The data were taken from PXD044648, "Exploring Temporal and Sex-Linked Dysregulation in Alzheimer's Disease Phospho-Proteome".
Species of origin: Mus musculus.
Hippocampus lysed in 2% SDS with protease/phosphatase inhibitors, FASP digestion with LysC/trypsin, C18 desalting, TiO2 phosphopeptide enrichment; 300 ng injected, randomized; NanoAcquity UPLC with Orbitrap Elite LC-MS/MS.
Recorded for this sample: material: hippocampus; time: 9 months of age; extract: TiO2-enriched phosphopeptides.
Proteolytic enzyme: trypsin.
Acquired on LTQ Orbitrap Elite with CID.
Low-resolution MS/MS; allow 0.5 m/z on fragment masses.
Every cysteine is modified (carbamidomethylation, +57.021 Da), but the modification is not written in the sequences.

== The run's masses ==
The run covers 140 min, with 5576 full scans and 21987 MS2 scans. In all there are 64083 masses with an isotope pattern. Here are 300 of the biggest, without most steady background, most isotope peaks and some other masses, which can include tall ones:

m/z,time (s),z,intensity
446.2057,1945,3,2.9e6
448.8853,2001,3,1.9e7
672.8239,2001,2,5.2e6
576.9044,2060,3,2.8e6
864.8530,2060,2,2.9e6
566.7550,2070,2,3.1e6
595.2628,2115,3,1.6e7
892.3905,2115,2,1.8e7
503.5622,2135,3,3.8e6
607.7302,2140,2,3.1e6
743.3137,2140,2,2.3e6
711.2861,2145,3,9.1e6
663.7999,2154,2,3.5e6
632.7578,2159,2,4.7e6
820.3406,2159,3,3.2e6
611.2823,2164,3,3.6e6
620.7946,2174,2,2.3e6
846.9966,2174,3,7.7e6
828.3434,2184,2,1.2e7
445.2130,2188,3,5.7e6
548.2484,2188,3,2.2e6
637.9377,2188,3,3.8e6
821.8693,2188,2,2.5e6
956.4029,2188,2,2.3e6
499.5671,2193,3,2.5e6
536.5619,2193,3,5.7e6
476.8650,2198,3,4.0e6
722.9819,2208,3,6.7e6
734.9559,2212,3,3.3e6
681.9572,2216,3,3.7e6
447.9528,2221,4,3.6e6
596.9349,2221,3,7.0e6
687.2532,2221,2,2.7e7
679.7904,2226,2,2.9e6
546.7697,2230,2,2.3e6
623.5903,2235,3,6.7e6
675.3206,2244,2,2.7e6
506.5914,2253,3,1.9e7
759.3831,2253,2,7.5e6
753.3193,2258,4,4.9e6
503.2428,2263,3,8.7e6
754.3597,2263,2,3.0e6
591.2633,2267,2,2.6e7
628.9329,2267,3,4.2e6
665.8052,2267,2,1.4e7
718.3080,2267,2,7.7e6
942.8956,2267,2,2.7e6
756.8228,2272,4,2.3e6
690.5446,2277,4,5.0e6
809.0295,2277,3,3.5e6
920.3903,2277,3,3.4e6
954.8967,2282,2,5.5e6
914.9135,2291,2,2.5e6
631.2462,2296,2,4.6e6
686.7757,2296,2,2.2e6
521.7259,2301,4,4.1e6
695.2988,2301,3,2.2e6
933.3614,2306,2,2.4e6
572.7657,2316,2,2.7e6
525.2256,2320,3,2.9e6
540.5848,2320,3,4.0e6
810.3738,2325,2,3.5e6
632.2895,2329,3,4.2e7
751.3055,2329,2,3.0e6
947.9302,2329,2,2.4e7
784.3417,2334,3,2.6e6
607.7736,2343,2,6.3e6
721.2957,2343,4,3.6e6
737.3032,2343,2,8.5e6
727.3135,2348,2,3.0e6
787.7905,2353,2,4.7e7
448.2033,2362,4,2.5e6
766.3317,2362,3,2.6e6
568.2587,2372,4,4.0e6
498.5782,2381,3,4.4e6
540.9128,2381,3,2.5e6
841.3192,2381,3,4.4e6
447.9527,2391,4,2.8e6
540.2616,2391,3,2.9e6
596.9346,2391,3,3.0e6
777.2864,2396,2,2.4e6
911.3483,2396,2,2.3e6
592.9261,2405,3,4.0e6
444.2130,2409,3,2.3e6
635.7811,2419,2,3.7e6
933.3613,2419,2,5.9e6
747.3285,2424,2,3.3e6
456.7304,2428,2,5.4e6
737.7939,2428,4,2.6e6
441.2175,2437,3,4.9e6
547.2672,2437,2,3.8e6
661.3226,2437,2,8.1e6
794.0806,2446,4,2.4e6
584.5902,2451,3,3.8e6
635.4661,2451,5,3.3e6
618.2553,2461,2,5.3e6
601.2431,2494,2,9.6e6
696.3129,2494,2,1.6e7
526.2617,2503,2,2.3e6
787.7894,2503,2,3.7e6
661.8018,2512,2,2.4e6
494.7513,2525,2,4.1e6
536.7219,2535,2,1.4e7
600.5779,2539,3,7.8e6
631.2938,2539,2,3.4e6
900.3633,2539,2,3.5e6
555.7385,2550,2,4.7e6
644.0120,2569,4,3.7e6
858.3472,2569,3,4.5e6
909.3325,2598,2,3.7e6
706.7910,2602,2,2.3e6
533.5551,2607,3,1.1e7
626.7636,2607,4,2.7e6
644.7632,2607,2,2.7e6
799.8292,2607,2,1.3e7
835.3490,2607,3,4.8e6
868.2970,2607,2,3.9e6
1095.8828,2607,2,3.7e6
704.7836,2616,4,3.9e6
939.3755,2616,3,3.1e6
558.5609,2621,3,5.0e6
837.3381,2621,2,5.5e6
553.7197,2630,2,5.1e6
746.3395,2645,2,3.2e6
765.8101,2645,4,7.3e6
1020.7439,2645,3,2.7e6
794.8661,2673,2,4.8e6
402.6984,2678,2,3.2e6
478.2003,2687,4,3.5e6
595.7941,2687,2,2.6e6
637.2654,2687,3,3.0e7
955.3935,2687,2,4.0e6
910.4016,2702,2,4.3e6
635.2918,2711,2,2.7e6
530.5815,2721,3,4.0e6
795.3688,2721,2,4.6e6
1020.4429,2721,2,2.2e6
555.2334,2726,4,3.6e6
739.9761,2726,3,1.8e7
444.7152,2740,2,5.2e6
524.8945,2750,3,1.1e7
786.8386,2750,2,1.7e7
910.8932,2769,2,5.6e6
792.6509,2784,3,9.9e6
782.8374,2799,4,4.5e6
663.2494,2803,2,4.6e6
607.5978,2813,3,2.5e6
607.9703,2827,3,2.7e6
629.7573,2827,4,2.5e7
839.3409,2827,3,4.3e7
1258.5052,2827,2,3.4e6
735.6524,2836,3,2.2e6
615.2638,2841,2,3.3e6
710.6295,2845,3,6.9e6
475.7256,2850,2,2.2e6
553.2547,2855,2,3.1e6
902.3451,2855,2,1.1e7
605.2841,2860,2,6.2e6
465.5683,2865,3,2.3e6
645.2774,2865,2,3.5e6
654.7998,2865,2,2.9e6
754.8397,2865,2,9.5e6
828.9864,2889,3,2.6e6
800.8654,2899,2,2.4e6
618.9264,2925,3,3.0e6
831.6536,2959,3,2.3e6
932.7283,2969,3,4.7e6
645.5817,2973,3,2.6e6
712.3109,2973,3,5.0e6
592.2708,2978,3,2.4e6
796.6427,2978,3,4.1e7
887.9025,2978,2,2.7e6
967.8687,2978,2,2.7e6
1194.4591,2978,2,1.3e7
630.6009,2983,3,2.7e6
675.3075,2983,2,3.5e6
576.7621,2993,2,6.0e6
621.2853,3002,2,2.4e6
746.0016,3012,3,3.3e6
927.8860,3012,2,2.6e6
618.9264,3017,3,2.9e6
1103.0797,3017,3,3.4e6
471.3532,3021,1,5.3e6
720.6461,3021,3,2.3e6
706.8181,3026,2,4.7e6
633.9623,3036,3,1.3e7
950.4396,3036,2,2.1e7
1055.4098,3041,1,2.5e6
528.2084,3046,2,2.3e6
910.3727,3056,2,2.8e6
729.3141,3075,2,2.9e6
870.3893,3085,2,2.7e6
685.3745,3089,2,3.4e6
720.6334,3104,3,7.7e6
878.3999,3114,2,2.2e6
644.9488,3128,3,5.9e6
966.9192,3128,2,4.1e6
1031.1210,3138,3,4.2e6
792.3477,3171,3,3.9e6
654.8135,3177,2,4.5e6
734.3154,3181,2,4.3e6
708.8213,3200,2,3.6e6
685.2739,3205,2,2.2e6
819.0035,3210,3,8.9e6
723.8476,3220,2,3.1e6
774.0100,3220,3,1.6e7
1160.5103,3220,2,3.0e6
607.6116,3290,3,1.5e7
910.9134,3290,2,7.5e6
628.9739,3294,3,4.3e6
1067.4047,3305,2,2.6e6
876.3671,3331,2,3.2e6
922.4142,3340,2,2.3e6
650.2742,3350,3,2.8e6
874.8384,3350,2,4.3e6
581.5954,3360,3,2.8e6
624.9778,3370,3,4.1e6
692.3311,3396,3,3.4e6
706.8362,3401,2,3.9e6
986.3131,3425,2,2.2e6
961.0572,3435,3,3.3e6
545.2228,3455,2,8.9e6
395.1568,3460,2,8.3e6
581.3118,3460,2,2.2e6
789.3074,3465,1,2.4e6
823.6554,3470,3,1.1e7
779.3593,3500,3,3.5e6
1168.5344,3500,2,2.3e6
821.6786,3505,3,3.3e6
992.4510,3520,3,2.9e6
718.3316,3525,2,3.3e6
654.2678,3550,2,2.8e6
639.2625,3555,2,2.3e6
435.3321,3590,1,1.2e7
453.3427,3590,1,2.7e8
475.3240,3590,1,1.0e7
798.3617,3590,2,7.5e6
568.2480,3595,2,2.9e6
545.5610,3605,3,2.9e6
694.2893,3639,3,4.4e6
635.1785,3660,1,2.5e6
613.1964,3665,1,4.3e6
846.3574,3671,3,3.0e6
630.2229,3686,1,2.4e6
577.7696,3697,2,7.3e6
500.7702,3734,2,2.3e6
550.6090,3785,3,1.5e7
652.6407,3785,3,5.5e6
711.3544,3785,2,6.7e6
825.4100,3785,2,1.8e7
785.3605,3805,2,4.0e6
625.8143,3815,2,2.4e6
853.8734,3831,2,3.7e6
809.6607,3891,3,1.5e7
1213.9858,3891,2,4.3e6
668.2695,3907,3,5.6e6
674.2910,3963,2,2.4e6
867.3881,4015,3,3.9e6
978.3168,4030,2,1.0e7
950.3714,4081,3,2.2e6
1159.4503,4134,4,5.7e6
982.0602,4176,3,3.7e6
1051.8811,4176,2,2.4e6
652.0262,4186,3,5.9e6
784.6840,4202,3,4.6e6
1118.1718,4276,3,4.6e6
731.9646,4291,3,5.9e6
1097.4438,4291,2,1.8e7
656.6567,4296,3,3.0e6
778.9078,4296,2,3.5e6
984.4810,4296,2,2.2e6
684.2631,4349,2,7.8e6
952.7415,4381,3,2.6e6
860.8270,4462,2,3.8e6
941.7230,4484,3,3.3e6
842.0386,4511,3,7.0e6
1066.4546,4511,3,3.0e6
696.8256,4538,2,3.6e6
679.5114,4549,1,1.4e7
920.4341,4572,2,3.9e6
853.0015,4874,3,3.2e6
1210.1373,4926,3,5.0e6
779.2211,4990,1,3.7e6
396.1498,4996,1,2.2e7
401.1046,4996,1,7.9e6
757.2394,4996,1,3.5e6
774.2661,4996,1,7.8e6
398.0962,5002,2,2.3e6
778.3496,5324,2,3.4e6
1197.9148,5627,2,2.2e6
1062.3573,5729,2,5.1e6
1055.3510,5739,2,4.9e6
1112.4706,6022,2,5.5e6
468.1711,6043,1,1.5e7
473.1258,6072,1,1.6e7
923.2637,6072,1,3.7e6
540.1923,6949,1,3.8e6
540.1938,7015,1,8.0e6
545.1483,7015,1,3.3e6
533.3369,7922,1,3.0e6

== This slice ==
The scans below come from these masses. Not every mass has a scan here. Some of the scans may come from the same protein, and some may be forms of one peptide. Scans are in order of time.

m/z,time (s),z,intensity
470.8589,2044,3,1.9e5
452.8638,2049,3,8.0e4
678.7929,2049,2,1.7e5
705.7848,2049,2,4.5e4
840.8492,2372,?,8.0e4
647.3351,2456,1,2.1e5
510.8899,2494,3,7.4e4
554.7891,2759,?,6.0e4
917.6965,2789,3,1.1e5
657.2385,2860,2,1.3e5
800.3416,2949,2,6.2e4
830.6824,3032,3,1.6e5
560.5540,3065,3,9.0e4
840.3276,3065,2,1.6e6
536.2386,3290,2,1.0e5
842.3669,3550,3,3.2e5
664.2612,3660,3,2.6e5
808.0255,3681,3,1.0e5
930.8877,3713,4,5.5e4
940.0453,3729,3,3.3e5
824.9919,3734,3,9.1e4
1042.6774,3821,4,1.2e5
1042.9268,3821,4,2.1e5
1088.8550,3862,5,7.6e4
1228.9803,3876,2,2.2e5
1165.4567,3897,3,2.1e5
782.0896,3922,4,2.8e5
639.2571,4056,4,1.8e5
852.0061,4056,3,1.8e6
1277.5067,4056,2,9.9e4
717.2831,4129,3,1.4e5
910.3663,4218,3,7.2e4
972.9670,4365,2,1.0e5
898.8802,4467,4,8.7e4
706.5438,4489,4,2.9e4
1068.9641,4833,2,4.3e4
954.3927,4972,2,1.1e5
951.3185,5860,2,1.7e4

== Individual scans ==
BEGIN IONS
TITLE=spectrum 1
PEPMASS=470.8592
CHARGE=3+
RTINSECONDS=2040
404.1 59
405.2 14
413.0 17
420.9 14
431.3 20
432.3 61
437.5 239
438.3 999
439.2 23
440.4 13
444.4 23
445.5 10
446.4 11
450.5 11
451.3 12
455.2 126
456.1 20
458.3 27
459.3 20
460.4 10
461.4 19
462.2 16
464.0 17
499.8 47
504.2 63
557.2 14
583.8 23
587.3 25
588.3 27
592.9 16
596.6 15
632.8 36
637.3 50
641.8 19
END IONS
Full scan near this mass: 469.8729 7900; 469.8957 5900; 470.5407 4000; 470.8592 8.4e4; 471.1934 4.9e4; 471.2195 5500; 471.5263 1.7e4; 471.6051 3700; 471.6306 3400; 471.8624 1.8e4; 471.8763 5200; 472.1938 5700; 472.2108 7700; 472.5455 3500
Ion assignments:
ion	m/z
y3 +PCK	404.1
y10 2+	637.3
b10 2+	632.8
y10-H3PO4 2+	588.3
b8-H3PO4 2+	455.2
b10-H3PO4 2+	583.8
parent-H3PO4 3+	438.3
y3 isotope	405.2
Interpretation: HCDSIARS(+79.97)PCK 85%; HCDS(+79.97)IARSPCK 10%

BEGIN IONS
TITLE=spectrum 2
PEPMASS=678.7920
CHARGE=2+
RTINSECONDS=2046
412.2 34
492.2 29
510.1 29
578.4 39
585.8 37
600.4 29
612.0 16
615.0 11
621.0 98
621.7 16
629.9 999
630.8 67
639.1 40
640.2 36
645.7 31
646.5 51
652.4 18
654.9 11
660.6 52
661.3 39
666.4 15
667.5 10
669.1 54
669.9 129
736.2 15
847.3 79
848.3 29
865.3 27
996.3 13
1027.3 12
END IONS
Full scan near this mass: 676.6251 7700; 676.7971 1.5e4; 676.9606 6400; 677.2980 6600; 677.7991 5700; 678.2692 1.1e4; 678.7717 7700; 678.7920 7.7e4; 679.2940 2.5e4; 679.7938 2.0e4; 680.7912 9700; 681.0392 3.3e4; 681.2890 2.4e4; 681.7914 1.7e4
Ion assignments:
ion	m/z
y9 2+	585.8
b4	510.1
b6 +PE	736.2
b7 +E	865.3
y8-H2O	996.3
b4-H3PO4	412.2
parent-H3PO4 2+	629.9
parent-H2O 2+	669.9
Interpretation: SVRS(+79.97)PEESTER 90%

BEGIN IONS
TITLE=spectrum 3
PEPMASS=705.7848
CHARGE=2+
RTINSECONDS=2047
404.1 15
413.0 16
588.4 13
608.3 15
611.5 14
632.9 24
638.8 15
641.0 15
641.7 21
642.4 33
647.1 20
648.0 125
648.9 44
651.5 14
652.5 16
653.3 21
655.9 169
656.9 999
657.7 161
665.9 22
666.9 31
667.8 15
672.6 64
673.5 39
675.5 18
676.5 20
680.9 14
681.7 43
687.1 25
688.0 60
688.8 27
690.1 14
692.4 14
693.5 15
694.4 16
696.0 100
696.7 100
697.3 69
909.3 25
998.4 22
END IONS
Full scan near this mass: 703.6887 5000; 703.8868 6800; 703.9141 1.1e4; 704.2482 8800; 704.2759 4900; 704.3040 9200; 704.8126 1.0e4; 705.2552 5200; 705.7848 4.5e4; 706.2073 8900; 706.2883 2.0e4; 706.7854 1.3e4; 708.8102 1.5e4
Ion assignments:
ion	m/z
y8	998.4
b8-H3PO4	909.3
parent-H3PO4 2+	656.9
parent-H2O 2+	696.7
Interpretation: HCDSIARS(+79.97)PCK 50%; HCDS(+79.97)IARSPCK 35%

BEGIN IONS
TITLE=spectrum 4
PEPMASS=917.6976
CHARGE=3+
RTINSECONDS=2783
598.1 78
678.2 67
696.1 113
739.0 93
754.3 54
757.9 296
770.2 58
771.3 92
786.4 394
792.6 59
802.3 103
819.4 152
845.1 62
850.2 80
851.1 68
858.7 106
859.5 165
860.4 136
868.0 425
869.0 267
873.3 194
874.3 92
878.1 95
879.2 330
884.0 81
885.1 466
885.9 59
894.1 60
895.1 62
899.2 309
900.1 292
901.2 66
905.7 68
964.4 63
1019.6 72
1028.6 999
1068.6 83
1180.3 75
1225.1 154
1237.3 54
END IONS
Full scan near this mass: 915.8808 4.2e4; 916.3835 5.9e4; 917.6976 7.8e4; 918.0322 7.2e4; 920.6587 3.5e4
Ion assignments:
ion	m/z
y14 2+	757.9
y15 2+ +G	786.4
y16 2+ +Q	850.2
y17 2+ +G	879.2
y20 2+ +PDS	1028.6
b6	696.1
b11	1180.3
b12 +G	1237.3
y20-H2O 2+	1019.6
b6-H3PO4	598.1
b6-H2O	678.2
parent-H3PO4 3+	885.1
Interpretation: NST(+79.97)PSEPDSGQGPPAEEEEGEEEAAK 30%; NS(+79.97)TPSEPDSGQGPPAEEEEGEEEAAK 15%; NSTPS(+79.97)EPDSGQGPPAEEEEGEEEAAK 10%

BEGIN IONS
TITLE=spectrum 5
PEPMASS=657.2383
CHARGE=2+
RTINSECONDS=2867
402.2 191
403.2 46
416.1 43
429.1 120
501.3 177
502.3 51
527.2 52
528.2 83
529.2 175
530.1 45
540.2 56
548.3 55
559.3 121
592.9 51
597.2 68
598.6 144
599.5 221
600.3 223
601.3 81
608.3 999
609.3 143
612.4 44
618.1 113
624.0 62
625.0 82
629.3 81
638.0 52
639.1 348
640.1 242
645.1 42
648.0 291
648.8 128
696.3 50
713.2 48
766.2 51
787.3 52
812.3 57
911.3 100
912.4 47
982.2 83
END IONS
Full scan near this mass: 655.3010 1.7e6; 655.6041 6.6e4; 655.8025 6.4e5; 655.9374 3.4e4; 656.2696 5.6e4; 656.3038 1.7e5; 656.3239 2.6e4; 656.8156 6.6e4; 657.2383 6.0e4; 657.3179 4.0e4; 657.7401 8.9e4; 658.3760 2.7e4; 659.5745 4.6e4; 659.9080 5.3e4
Ion assignments:
ion	m/z
y3 +S(+79.97)DK	429.1
y4 +V	528.2
y5 +T	629.3
y8 +S(+79.97)EG	982.2
y9 2+ +I	548.3
y5-NH3	612.4
b8-H3PO4	787.3
parent-H3PO4 2+	608.3
Interpretation: MSIS(+79.97)EGTVS(+79.97)DK 80%; MS(+79.97)ISEGTVS(+79.97)DK 5%; MSISEGT(+79.97)VS(+79.97)DK 5%

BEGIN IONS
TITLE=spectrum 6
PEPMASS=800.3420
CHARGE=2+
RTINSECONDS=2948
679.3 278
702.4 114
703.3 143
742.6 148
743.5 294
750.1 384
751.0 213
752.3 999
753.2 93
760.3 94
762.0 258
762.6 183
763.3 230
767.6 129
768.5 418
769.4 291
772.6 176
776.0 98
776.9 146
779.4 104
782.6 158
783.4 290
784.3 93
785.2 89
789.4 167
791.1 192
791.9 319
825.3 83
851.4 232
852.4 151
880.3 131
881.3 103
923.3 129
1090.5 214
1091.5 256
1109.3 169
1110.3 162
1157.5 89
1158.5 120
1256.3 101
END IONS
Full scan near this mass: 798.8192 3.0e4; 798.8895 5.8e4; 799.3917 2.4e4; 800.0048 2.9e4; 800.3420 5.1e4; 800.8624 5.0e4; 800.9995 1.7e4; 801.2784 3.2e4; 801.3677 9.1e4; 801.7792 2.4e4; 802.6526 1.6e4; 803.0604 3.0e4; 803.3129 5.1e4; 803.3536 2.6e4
Ion assignments:
ion	m/z
y6	779.4
y7 +T	880.3
y10 +GGY	1157.5
y13 2+ +PED	750.1
Interpretation: TPEDGGYTCEITEK 90%

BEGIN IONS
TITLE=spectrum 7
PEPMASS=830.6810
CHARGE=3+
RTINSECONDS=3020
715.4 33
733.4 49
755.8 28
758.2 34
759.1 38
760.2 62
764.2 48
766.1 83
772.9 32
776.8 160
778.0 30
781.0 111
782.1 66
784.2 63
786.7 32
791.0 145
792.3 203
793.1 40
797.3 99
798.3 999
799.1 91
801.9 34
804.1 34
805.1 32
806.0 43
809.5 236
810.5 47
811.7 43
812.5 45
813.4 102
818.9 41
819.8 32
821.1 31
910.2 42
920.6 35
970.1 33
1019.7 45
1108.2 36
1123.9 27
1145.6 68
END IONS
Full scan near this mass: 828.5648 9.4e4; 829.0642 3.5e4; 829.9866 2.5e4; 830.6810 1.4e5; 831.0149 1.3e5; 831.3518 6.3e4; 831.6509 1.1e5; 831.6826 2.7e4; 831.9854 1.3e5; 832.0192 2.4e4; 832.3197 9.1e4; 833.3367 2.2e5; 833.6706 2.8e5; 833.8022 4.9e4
Ion assignments:
ion	m/z
y13 2+	791.0
y16 2+ +SGD	920.6
y17 2+ +V	970.1
b8	910.2
b14 2+	813.4
b8-H3PO4	812.5
parent-H3PO4 3+	798.3
Interpretation: RES(+79.97)VVSGDDRAEEDM(+15.99)DDVLEK 70%; RESVVS(+79.97)GDDRAEEDM(+15.99)DDVLEK 15%

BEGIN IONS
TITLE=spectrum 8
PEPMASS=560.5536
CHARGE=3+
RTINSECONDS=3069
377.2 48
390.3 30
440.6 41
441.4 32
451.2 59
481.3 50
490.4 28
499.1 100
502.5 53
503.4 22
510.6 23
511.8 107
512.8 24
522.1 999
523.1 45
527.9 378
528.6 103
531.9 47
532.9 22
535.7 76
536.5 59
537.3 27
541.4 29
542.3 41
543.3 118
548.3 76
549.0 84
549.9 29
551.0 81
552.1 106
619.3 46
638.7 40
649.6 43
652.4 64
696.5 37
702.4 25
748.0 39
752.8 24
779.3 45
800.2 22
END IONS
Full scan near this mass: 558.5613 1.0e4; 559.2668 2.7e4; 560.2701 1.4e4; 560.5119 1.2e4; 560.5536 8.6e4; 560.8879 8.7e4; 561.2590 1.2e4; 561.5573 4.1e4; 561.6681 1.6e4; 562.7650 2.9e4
Ion assignments:
ion	m/z
y3 +TEK	377.2
y4 +I	490.4
y5 +E	619.3
y6 +C	779.3
y9 2+ +GYT	551.0
b7	800.2
a5	552.1
y8 2+ or b9-H2O 2+	522.1
parent-H3PO4 3+	527.9
Interpretation: T(+79.97)PEDGGYTCEITEK 95%

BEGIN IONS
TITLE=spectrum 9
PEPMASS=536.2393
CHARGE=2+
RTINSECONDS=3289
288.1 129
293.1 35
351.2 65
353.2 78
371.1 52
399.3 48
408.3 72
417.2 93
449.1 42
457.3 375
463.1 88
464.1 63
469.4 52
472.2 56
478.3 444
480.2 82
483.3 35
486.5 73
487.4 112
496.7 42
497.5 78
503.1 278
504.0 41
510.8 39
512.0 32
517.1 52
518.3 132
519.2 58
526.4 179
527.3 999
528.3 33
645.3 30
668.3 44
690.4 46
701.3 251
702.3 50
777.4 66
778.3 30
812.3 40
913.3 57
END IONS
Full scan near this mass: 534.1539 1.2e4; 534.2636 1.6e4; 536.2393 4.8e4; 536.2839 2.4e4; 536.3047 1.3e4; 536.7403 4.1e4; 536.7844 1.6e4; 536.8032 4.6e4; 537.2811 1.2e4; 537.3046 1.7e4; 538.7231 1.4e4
Ion assignments:
ion	m/z
y2 +LR	288.1
y3 +E	417.2
y5 +DL	645.3
y6 +S(+79.97)	812.3
y7 +T	913.3
y7 2+	457.3
parent-H3PO4 2+	487.4
parent-H2O 2+	527.3
Interpretation: SATS(+79.97)DLELR 95%

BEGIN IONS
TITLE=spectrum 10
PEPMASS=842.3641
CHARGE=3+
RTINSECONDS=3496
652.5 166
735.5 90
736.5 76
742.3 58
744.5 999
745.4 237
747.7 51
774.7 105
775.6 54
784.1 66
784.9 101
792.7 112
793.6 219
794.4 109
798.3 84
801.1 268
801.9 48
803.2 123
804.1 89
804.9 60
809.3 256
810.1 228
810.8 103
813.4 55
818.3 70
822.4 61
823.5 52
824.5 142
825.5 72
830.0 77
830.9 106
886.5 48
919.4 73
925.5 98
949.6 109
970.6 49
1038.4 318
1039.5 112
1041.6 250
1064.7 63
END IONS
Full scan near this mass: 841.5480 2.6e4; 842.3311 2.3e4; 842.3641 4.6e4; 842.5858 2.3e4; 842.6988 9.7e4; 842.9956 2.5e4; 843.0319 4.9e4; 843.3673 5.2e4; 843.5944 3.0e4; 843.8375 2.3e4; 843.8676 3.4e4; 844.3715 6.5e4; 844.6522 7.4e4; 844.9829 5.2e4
Ion assignments:
ion	m/z
y12 2+	652.5
y14 2+ +PS	744.5
y15 2+ +L	801.1
y18 2+ +PEA	949.6
y20 2+ +PS	1041.6
b9	925.5
b10 +L	1038.4
b10 isotope	1039.5
Interpretation: DQEAPSPEALPSPGQESPDGPS(+79.97)PR 45%; DQEAPSPEALPSPGQES(+79.97)PDGPSPR 40%

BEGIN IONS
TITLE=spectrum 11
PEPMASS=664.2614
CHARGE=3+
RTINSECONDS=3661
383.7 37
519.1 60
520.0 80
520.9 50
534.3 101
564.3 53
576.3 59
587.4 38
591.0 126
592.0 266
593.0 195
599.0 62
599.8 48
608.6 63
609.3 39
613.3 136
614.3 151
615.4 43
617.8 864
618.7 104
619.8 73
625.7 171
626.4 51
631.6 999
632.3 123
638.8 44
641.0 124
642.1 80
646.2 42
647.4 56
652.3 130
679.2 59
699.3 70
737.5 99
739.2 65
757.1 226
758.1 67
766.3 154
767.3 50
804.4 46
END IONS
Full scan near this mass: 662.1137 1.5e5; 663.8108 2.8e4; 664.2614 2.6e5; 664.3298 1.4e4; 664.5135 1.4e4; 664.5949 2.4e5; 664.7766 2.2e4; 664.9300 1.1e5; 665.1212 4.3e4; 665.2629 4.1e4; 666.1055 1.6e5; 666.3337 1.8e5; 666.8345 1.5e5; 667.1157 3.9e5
Ion assignments:
ion	m/z
y7	679.2
y8 +S	766.3
y11 2+ +PGF	534.3
y12 2+ +S(+79.97)	617.8
y13 2+ +Y	699.3
y15 2+ +PL	804.4
b6	757.1
b10 2+	613.3
parent-H3PO4 3+	631.6
b6 isotope	758.1
y8 isotope	767.3
Interpretation: ESS(+79.97)PLYS(+79.97)PGFSDSTSAAK 70%; ES(+79.97)SPLYS(+79.97)PGFSDSTSAAK 15%

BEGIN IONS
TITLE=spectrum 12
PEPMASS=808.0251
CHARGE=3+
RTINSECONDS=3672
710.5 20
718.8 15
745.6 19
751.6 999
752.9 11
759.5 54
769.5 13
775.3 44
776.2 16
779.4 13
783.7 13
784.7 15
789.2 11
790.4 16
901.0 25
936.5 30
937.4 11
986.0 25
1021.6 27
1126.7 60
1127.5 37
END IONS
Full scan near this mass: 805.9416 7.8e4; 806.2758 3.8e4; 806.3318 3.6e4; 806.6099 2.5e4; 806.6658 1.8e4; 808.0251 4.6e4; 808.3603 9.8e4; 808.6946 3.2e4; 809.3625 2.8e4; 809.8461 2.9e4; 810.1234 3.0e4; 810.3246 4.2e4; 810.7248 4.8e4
Ion assignments:
ion	m/z
y15 2+	901.0
y16 2+ +A	936.5
y17 2+ +V	986.0
y18 2+ +A	1021.6
y20 2+ +PI	1126.7
y20 3+	751.6
Interpretation: AVPIAVADEGESES(+79.97)EDDDLKPR 30%; AVPIAVADEGES(+79.97)ESEDDDLKPR 30%

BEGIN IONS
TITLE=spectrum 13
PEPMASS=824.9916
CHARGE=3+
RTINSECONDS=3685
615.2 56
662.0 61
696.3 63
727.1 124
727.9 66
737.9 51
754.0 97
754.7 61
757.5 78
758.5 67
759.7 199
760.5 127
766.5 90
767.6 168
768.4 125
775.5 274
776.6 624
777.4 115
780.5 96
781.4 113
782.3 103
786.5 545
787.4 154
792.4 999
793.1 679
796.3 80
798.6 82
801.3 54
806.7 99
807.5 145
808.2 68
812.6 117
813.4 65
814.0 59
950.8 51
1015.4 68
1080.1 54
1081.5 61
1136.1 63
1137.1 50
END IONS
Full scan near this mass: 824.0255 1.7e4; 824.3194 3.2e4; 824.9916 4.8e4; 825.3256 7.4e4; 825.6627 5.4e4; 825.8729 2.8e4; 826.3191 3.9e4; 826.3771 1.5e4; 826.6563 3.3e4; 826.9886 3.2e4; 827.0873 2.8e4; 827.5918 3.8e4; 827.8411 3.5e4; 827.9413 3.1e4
Ion assignments:
ion	m/z
y6	796.3
b11 2+	662.0
b12-H3PO4 2+	696.3
y13-H3PO4 2+ or y19-H2O 3+	781.4
parent-H3PO4 3+	792.4
Interpretation: IAELEEERS(+79.97)QGS(+79.97)TSNSDWM(+15.99)K 20%; IAELEEERS(+79.97)QGSTSNS(+79.97)DWM(+15.99)K 10%; IAELEEERS(+79.97)QGSTS(+79.97)NSDWM(+15.99)K 10%; IAELEEERSQGS(+79.97)TS(+79.97)NSDWM(+15.99)K 10%

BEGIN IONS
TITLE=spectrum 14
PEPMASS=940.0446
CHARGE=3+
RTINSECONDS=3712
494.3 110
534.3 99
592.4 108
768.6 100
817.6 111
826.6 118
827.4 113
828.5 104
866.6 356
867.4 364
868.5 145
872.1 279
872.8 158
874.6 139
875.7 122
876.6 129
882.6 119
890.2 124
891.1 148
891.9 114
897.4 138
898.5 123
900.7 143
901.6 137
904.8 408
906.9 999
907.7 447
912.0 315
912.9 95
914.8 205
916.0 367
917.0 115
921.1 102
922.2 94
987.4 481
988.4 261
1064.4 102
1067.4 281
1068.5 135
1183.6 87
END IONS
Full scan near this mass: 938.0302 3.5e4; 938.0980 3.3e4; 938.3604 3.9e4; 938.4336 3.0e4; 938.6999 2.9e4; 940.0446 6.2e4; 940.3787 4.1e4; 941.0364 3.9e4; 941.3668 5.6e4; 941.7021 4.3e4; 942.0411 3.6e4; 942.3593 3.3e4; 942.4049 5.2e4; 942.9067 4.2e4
Ion assignments:
ion	m/z
y8	890.2
y9 +P	987.4
y9 2+	494.3
y11 +PV	1183.6
y11 2+	592.4
y16 2+	912.0
b15 2+	916.0
b8-H3PO4	897.4
b9-H3PO4	1064.4
b13 2+ or b14-H3PO4 2+	817.6
b14 2+ or b15-H3PO4 2+	866.6
parent-H3PO4 3+	906.9
y9 isotope	988.4
Interpretation: DENERAS(+79.97)LS(+79.97)PMDEPVPDSESPVEK selected as M+1 80%

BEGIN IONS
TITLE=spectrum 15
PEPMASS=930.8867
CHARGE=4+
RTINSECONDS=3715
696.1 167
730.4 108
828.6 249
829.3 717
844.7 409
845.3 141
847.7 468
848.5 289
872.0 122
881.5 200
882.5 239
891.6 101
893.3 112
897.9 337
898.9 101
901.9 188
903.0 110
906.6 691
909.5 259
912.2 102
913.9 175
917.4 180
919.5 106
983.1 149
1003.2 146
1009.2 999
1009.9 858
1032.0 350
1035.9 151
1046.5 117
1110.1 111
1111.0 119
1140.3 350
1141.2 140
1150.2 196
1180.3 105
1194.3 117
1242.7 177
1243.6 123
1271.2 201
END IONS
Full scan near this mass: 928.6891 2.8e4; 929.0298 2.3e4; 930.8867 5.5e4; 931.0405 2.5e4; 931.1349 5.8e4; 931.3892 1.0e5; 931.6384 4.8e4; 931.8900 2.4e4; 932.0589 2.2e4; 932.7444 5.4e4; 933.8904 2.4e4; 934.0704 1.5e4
Ion assignments:
ion	m/z
y7	730.4
y20 2+	1110.1
y22 2+ +PA	1194.3
y23 2+ +P	1242.7
y24 2+ +G	1271.2
y24 3+	847.7
y29 3+	1009.2
b6	696.1
b11	1180.3
b19 2+	1009.9
b17-H2O 2+	872.0
parent-H3PO4 4+	906.6
Interpretation: NST(+79.97)PSEPDSGQGPPAEEEEGEEEAAKEEAEAQGVR 25%; NS(+79.97)TPSEPDSGQGPPAEEEEGEEEAAKEEAEAQGVR 15%; NSTPS(+79.97)EPDSGQGPPAEEEEGEEEAAKEEAEAQGVR 10%; NSTPSEPDS(+79.97)GQGPPAEEEEGEEEAAKEEAEAQGVR 5%

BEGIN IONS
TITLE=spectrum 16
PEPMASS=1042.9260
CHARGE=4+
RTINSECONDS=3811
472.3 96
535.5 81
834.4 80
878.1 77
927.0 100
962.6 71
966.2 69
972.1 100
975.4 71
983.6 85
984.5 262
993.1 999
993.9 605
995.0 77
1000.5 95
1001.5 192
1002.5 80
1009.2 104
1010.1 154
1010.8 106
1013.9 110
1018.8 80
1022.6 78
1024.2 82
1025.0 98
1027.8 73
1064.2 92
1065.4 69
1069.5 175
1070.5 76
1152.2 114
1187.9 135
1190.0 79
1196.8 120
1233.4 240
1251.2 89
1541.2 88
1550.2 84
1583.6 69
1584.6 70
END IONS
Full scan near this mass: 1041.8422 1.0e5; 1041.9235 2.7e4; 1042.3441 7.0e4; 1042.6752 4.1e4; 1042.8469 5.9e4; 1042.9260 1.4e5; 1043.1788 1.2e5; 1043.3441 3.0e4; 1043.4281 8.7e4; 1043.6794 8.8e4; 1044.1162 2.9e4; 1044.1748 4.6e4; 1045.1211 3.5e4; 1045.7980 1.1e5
Ion assignments:
ion	m/z
y4	472.3
y9	1069.5
y9 2+	535.5
y13 2+	834.4
b15	1583.6
b19 2+	1000.5
b20 2+ +E	1065.4
b24 2+	1251.2
b28 2+	1550.2
y10-NH3	1233.4
b10-NH3	1001.5
b28-H2O 2+	1541.2
b10-NH3 isotope	1002.5
y9 isotope	1070.5
b15 isotope	1584.6
Interpretation: ETEVSKGSAES(+79.97)PDEGITTTEGEGECEQT(+79.97)PEELEPVEK selected as M+1 30%; ETEVS(+79.97)KGSAES(+79.97)PDEGITTTEGEGECEQTPEELEPVEK selected as M+1 5%; ETEVSKGS(+79.97)AES(+79.97)PDEGITTTEGEGECEQTPEELEPVEK selected as M+1 5%; ETEVSKGSAES(+79.97)PDEGIT(+79.97)TTEGEGECEQTPEELEPVEK selected as M+1 5%

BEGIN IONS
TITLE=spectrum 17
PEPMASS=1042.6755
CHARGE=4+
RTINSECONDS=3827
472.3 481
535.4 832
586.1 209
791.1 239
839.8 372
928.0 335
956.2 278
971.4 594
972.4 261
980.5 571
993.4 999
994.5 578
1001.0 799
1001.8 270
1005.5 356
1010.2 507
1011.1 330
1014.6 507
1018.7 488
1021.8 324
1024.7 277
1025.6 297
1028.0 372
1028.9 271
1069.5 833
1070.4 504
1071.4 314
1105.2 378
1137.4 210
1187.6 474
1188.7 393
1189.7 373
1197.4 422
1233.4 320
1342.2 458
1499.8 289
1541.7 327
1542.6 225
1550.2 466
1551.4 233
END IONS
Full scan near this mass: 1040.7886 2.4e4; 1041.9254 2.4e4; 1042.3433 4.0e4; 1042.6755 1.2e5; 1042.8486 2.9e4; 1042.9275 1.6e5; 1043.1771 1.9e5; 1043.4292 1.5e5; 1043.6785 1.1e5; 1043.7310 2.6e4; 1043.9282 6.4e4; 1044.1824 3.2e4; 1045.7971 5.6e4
Ion assignments:
ion	m/z
y4	472.3
y9	1069.5
y9 2+	535.4
y10 2+ +T	586.1
y17 2+	980.5
b20 2+	1105.2
b27 2+	1499.8
b28 2+ +T	1550.2
b16-H3PO4 2+	839.8
y20-H2O 2+ or y20-NH3 2+	1137.4
y9 isotope	1070.4
Interpretation: ETEVS(+79.97)KGSAES(+79.97)PDEGITTTEGEGECEQTPEELEPVEK 10%; ETEVSKGS(+79.97)AES(+79.97)PDEGITTTEGEGECEQTPEELEPVEK 10%; ETEVSKGSAES(+79.97)PDEGITT(+79.97)TEGEGECEQTPEELEPVEK 5%

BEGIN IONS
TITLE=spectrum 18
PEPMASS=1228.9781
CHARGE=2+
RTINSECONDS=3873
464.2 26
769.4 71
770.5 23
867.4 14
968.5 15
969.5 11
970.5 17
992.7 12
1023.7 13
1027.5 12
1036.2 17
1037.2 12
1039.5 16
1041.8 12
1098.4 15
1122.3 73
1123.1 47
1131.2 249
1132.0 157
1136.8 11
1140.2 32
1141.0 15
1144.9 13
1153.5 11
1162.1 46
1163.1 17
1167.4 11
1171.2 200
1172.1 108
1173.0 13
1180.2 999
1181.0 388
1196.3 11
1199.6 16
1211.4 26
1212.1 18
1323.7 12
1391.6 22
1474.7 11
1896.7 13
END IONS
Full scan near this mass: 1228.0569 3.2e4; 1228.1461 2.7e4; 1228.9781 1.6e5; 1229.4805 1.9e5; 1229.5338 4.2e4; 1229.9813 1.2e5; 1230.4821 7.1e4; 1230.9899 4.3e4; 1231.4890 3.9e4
Ion assignments:
ion	m/z
y3 +WMK	464.2
y7	867.4
b9-H3PO4	1039.5
b12-H3PO4	1391.6
parent-H3PO4 2+	1180.2
Interpretation: IAELEEERS(+79.97)QGS(+79.97)TSNSDWMK 85%

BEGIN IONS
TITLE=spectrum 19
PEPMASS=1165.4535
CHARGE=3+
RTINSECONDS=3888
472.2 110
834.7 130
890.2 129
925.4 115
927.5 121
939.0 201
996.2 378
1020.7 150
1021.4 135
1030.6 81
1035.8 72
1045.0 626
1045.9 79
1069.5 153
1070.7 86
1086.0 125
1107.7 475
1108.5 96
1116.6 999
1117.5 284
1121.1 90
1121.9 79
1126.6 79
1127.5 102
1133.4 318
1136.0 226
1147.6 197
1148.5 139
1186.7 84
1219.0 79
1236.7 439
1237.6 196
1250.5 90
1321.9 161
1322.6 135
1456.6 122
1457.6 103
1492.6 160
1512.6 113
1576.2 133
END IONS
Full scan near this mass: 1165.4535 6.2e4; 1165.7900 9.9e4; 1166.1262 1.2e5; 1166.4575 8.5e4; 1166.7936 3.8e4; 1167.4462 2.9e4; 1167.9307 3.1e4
Ion assignments:
ion	m/z
y4	472.2
y9	1069.5
y10 +T(+79.97)	1250.5
y13 2+ +CEQ	834.7
y15 2+ +GE	927.5
y17 2+ +GE	1020.7
y21 2+	1236.7
y23 2+ +GI	1321.9
y26 2+ +PDE	1492.6
b15	1512.6
y18-H3PO4 2+	1035.8
y19-H2O 2+	1126.6
b10-H3PO4	925.4
b12-H3PO4	1127.5
y9 isotope	1070.7
Interpretation: GSAES(+79.97)PDEGITTTEGEGECEQT(+79.97)PEELEPVEK 65%; GS(+79.97)AESPDEGITTTEGEGECEQT(+79.97)PEELEPVEK 15%

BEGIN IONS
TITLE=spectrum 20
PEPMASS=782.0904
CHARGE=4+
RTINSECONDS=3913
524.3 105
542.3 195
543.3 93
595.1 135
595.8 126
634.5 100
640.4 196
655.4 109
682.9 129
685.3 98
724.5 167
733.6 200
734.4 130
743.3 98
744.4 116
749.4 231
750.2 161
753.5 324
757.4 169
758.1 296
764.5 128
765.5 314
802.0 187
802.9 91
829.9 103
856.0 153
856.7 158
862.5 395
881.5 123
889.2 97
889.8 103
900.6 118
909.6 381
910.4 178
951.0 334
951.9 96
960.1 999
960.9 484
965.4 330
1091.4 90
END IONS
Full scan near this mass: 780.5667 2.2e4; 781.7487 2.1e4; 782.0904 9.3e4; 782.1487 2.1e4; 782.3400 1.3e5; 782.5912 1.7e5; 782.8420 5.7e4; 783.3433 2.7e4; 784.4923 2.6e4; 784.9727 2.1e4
Ion assignments:
ion	m/z
y13 2+	802.0
y17 2+	960.1
y17 3+	640.4
b5	542.3
b10-NH3	1091.4
b15-H2O 2+	753.5
b5-H2O or y8 2+	524.3
y23 3+ or y24-H3PO4 3+	862.5
y16 2+ or b19-H3PO4 2+	909.6
b5 isotope	543.3
Interpretation: TLEVVS(+79.97)PSQSVTGSAGHTPYYQS(+79.97)PTDEK 30%; TLEVVS(+79.97)PSQSVTGSAGHT(+79.97)PYYQSPTDEK 15%; TLEVVS(+79.97)PSQSVTGS(+79.97)AGHTPYYQSPTDEK 5%; TLEVVSPS(+79.97)QSVTGSAGHTPYYQS(+79.97)PTDEK 5%

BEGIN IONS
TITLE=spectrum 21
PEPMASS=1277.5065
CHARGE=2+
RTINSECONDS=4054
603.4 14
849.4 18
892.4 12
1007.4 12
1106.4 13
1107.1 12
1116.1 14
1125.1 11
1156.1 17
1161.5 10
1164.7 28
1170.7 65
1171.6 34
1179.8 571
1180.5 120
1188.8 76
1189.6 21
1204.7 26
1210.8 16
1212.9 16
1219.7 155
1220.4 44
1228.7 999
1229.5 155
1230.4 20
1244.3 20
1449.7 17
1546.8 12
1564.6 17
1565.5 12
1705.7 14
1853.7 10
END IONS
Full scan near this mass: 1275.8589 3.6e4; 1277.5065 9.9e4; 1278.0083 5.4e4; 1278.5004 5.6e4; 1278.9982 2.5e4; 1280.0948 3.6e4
Ion assignments:
ion	m/z
y5	603.4
y7 +MD	849.4
b14	1705.7
b8-H3PO4	892.4
b9-H3PO4	1007.4
b16-H3PO4	1853.7
parent-H3PO4 2+	1228.7
Interpretation: RES(+79.97)VVS(+79.97)GDDRAEEDMDDVLEK 90%

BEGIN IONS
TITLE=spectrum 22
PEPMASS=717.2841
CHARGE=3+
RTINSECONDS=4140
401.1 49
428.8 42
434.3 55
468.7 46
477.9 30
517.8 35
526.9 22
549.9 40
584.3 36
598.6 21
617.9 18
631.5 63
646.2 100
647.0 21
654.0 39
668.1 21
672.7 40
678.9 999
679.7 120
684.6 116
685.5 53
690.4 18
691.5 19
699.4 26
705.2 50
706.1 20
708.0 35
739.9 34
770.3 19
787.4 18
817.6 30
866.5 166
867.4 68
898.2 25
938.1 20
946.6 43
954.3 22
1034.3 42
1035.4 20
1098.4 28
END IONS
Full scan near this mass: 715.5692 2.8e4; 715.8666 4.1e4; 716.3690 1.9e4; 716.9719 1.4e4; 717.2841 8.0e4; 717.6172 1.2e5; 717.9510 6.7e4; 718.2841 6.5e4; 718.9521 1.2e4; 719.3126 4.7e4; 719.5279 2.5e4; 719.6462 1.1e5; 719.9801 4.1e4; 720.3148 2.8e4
Ion assignments:
ion	m/z
y7 2+	434.3
y8 +S(+79.97)	1034.3
y8 2+	517.8
y14 2+	866.5
y15 2+ +C	946.6
y8-H3PO4 2+	468.7
y14-H3PO4 2+	817.6
b12-H3PO4 2+	690.4
parent-H3PO4 3+	684.6
y8 isotope	1035.4
Interpretation: EECPRPM(+15.99)SIS(+79.97)PPDFS(+79.97)PK 70%; EECPRPM(+15.99)S(+79.97)ISPPDFS(+79.97)PK 25%

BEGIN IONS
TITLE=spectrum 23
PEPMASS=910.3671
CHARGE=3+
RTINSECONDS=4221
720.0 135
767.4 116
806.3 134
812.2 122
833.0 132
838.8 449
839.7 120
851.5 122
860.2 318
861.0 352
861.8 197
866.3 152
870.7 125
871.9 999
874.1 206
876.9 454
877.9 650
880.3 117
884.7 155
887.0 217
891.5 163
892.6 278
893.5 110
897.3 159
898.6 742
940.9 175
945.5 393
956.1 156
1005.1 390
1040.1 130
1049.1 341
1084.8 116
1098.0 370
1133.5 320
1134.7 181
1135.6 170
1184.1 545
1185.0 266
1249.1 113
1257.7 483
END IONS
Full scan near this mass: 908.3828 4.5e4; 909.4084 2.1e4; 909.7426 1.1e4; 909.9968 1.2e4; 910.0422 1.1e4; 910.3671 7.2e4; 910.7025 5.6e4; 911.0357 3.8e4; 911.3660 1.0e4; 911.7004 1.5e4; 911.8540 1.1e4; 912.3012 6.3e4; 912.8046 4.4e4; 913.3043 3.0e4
Ion assignments:
ion	m/z
y14 2+	897.3
y16 2+ +SE	1005.1
y17 2+ +W	1098.0
y18 2+ +A	1133.5
y19 2+ +T	1184.1
y20 2+ +F	1257.7
y20 3+	838.8
y16-H3PO4 2+	956.1
parent-H3PO4 3+	877.9
Interpretation: NTFTAWSEEDS(+79.97)DYEIDDRDVNK 50%; NTFTAWS(+79.97)EEDSDYEIDDRDVNK 25%; NTFTAWSEEDSDY(+79.97)EIDDRDVNK 10%

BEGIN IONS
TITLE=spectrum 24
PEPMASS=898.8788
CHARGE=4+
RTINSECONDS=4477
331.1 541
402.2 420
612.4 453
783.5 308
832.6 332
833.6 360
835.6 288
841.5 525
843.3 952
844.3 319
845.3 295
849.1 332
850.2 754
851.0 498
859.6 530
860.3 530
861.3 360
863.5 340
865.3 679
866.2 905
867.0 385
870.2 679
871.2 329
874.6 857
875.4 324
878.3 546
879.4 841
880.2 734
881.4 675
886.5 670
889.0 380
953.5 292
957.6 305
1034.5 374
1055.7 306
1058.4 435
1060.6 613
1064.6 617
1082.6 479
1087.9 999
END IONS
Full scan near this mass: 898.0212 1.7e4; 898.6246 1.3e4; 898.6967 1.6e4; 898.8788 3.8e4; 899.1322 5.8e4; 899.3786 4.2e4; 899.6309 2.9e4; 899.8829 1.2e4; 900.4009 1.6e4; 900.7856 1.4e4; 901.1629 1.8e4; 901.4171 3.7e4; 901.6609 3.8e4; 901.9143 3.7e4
Ion assignments:
ion	m/z
y3 +PSK	331.1
y4 +A	402.2
y6 +PI	612.4
y8 +GN	783.5
b8	878.3
b10 +GV	1034.5
b19 2+	1060.6
parent-H3PO4 4+	874.6
Interpretation: YMAENPTAGVVQEEEEDNLEYDS(+79.97)DGNPIAPSK selected as M+1 70%; YMAENPTAGVVQEEEEDNLEY(+79.97)DSDGNPIAPSK selected as M+1 15%

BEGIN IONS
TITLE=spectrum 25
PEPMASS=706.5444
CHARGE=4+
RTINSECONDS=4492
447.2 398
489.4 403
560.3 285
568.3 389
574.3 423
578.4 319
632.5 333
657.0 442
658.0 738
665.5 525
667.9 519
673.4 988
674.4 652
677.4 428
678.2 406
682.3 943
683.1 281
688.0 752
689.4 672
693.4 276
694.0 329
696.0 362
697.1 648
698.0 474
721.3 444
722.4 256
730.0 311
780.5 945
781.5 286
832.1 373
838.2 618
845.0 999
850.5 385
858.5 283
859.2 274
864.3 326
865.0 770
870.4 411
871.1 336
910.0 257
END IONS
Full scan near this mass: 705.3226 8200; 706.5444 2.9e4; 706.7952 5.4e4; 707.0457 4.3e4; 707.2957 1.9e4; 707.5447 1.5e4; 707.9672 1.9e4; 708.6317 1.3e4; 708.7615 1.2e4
Ion assignments:
ion	m/z
y5	574.3
y6 +F	721.3
y7 +E	850.5
y12 2+	730.0
y13 2+ +T	780.5
y14 2+ +E	845.0
parent-H3PO4 4+	682.3
y6 isotope	722.4
Interpretation: DVMSDETNNEETES(+79.97)PSQEFVNITK 75%; DVMSDETNNEETESPS(+79.97)QEFVNITK 10%

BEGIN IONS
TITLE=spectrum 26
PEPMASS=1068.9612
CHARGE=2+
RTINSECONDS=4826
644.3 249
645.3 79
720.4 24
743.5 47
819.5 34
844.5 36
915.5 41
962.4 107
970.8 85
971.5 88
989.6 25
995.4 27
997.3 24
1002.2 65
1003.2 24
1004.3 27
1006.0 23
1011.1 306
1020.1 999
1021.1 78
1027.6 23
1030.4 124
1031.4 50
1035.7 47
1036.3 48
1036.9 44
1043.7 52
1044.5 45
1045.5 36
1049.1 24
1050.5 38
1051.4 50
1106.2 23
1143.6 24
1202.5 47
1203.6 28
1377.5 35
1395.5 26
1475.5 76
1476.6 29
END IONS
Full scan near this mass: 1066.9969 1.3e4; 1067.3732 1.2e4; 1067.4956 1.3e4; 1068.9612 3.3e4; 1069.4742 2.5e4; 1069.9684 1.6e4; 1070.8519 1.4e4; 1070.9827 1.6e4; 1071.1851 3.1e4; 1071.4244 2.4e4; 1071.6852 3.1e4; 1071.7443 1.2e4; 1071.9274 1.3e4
Ion assignments:
ion	m/z
y5	644.3
y6 +V	743.5
y7 +T	844.5
y8 +A	915.5
y10 +VE	1143.6
y9-NH3	1027.6
b9-H3PO4	995.4
b12-NH3	1377.5
b13-H3PO4	1395.5
b13-H2O	1475.5
parent-H3PO4 2+	1020.1
Interpretation: KS(+79.97)S(+79.97)TVSEDVEATVPMLQR 25%; KS(+79.97)STVS(+79.97)EDVEATVPMLQR 20%; KSS(+79.97)TVS(+79.97)EDVEATVPMLQR 15%; KS(+79.97)ST(+79.97)VSEDVEATVPMLQR 10%

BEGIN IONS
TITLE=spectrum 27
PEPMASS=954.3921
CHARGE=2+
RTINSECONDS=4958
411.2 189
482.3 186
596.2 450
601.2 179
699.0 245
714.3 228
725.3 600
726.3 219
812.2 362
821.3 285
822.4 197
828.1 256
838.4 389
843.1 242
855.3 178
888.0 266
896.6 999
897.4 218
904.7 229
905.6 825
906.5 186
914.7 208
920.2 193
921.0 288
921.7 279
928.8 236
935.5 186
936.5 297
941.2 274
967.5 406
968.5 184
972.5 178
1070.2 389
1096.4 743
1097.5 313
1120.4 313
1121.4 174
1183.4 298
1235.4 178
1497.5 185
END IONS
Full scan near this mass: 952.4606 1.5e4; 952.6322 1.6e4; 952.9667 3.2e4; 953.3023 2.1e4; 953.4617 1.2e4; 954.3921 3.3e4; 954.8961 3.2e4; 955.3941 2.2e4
Ion assignments:
ion	m/z
y3 +TYK	411.2
y4 +A	482.3
y5 +N	596.2
y6 +E	725.3
y7 +L	838.4
y8 +E	967.5
y9 +E	1096.4
b6	699.0
b7 +I	812.2
b8 +E	941.2
b9 +E	1070.2
b10 +L	1183.4
b13 +ENA	1497.5
b6-H3PO4	601.2
b7-H3PO4	714.3
b8-H3PO4	843.1
b9-H3PO4	972.5
y7-NH3 or y14 2+	821.3
parent-H3PO4 2+	905.6
y6 isotope	726.3
y8 isotope	968.5
y9 isotope	1097.5
Interpretation: (+42.01)-GS(+79.97)TDTDIEELENATYK 65%; (+42.01)-GSTDT(+79.97)DIEELENATYK 15%; (+42.01)-GST(+79.97)DTDIEELENATYK 15%

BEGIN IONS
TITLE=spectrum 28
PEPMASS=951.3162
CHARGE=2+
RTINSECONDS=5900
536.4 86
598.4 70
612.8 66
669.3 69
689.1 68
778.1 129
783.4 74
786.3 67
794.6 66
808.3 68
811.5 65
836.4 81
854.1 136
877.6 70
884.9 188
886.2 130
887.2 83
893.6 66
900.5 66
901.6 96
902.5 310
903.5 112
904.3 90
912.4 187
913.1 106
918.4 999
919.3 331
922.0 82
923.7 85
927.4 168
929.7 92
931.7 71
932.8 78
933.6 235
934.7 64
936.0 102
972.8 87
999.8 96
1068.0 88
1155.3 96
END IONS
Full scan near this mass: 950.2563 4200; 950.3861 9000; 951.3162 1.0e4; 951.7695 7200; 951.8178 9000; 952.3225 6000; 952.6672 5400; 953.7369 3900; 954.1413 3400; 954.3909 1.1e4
Ion assignments:
ion	m/z
y5	598.4
y7 +MG	786.3
y8 +D	901.6
b7	886.2
parent-H3PO4 2+	902.5
b7 isotope	887.2
Interpretation: EESEES(+79.97)DDDMGFGLFD 45%; EES(+79.97)EESDDDMGFGLFD 45%

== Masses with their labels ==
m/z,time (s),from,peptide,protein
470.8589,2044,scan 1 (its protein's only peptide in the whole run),HCDSIARS(+79.97)PCK (site uncertain),Srsf12 (rests on one peptide)
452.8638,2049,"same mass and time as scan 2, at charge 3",SVRS(+79.97)PEESTER,Ncoa7
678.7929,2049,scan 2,SVRS(+79.97)PEESTER,Ncoa7
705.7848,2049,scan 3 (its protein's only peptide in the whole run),HCDSIARS(+79.97)PCK (site uncertain),Srsf12 (rests on one peptide)
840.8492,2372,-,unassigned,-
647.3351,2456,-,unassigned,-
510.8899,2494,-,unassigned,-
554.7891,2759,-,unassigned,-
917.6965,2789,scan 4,NST(+79.97)PSEPDSGQGPPAEEEEGEEEAAK (only a guess),"Hdgf, if the peptide is right"
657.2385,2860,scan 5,MSIS(+79.97)EGTVS(+79.97)DK (site uncertain),Map1b
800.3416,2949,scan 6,TPEDGGYTCEITEK,Map1b
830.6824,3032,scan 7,RES(+79.97)VVSGDDRAEEDM(+15.99)DDVLEK (site uncertain),Map1b
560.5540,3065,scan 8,T(+79.97)PEDGGYTCEITEK,Map1b
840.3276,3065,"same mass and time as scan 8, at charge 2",T(+79.97)PEDGGYTCEITEK,Map1b
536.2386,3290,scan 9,SATS(+79.97)DLELR,Speg
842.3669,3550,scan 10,DQEAPSPEALPSPGQESPDGPS(+79.97)PR (site uncertain),Speg
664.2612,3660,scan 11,ESS(+79.97)PLYS(+79.97)PGFSDSTSAAK (site uncertain),Map1b
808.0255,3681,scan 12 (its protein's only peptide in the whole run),AVPIAVADEGESES(+79.97)EDDDLKPR (only a guess),"Usp20, if the peptide is right (rests on one peptide)"
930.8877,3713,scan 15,NST(+79.97)PSEPDSGQGPPAEEEEGEEEAAKEEAEAQGVR (only a guess),"Hdgf, if the peptide is right"
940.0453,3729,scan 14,DENERAS(+79.97)LS(+79.97)PMDEPVPDSESPVEK selected as M+1 (uncertain),"Map1b, if the peptide is right"
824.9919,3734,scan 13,IAELEEERS(+79.97)QGS(+79.97)TSNSDWM(+15.99)K (only a guess),"Map1b, if the peptide is right"
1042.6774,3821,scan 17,ETEVS(+79.97)KGSAES(+79.97)PDEGITTTEGEGECEQTPEELEPVEK (only a guess),"Map1b, if the peptide is right"
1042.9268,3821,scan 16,ETEVSKGSAES(+79.97)PDEGITTTEGEGECEQT(+79.97)PEELEPVEK selected as M+1 (only a guess),"Map1b, if the peptide is right"
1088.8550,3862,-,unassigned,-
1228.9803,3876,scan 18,IAELEEERS(+79.97)QGS(+79.97)TSNSDWMK,Map1b
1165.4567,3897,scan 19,GSAES(+79.97)PDEGITTTEGEGECEQT(+79.97)PEELEPVEK (uncertain),"Map1b, if the peptide is right"
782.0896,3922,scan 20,TLEVVS(+79.97)PSQSVTGSAGHTPYYQS(+79.97)PTDEK (only a guess),"Map1b, if the peptide is right"
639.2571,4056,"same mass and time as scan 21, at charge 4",RES(+79.97)VVS(+79.97)GDDRAEEDMDDVLEK,Map1b
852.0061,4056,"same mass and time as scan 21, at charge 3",RES(+79.97)VVS(+79.97)GDDRAEEDMDDVLEK,Map1b
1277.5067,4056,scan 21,RES(+79.97)VVS(+79.97)GDDRAEEDMDDVLEK,Map1b
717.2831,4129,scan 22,EECPRPM(+15.99)SIS(+79.97)PPDFS(+79.97)PK (site uncertain),Map1b
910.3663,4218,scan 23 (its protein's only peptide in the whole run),NTFTAWSEEDS(+79.97)DYEIDDRDVNK (site uncertain),Larp1 (rests on one peptide)
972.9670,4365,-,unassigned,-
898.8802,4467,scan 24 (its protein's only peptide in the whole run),YMAENPTAGVVQEEEEDNLEYDS(+79.97)DGNPIAPSK selected as M+1 (site uncertain),Ddx42 (rests on one peptide)
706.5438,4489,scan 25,DVMSDETNNEETES(+79.97)PSQEFVNITK (site uncertain),Map1b
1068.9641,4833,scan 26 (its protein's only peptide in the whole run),KS(+79.97)S(+79.97)TVSEDVEATVPMLQR (only a guess),"Lrrc8a, if the peptide is right (rests on one peptide)"
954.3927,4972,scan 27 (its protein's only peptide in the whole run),(+42.01)-GS(+79.97)TDTDIEELENATYK (site uncertain),Pde1a (rests on one peptide)
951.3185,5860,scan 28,EESEES(+79.97)DDDMGFGLFD (site uncertain),Rplp2

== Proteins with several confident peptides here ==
- Scans 5, 6, 7, 8, 11, 18, 21, 22 and 25: 7 peptides of Microtubule-associated protein 1B (Map1b, P14873). These scans cover residues 328-347, 987-1007, 1138-1161, 1515-1525, 1607-1623, 1787-1804 and 1928-1941 of its 2464 residues. Scans 13, 14, 16, 17, 19 and 20 may belong here too.
- Scans 9 and 10: 2 peptides of Striated muscle-specific serine/threonine-protein kinase (Speg, Q62407). These scans cover residues 490-498 and 1988-2011 of its 3262 residues.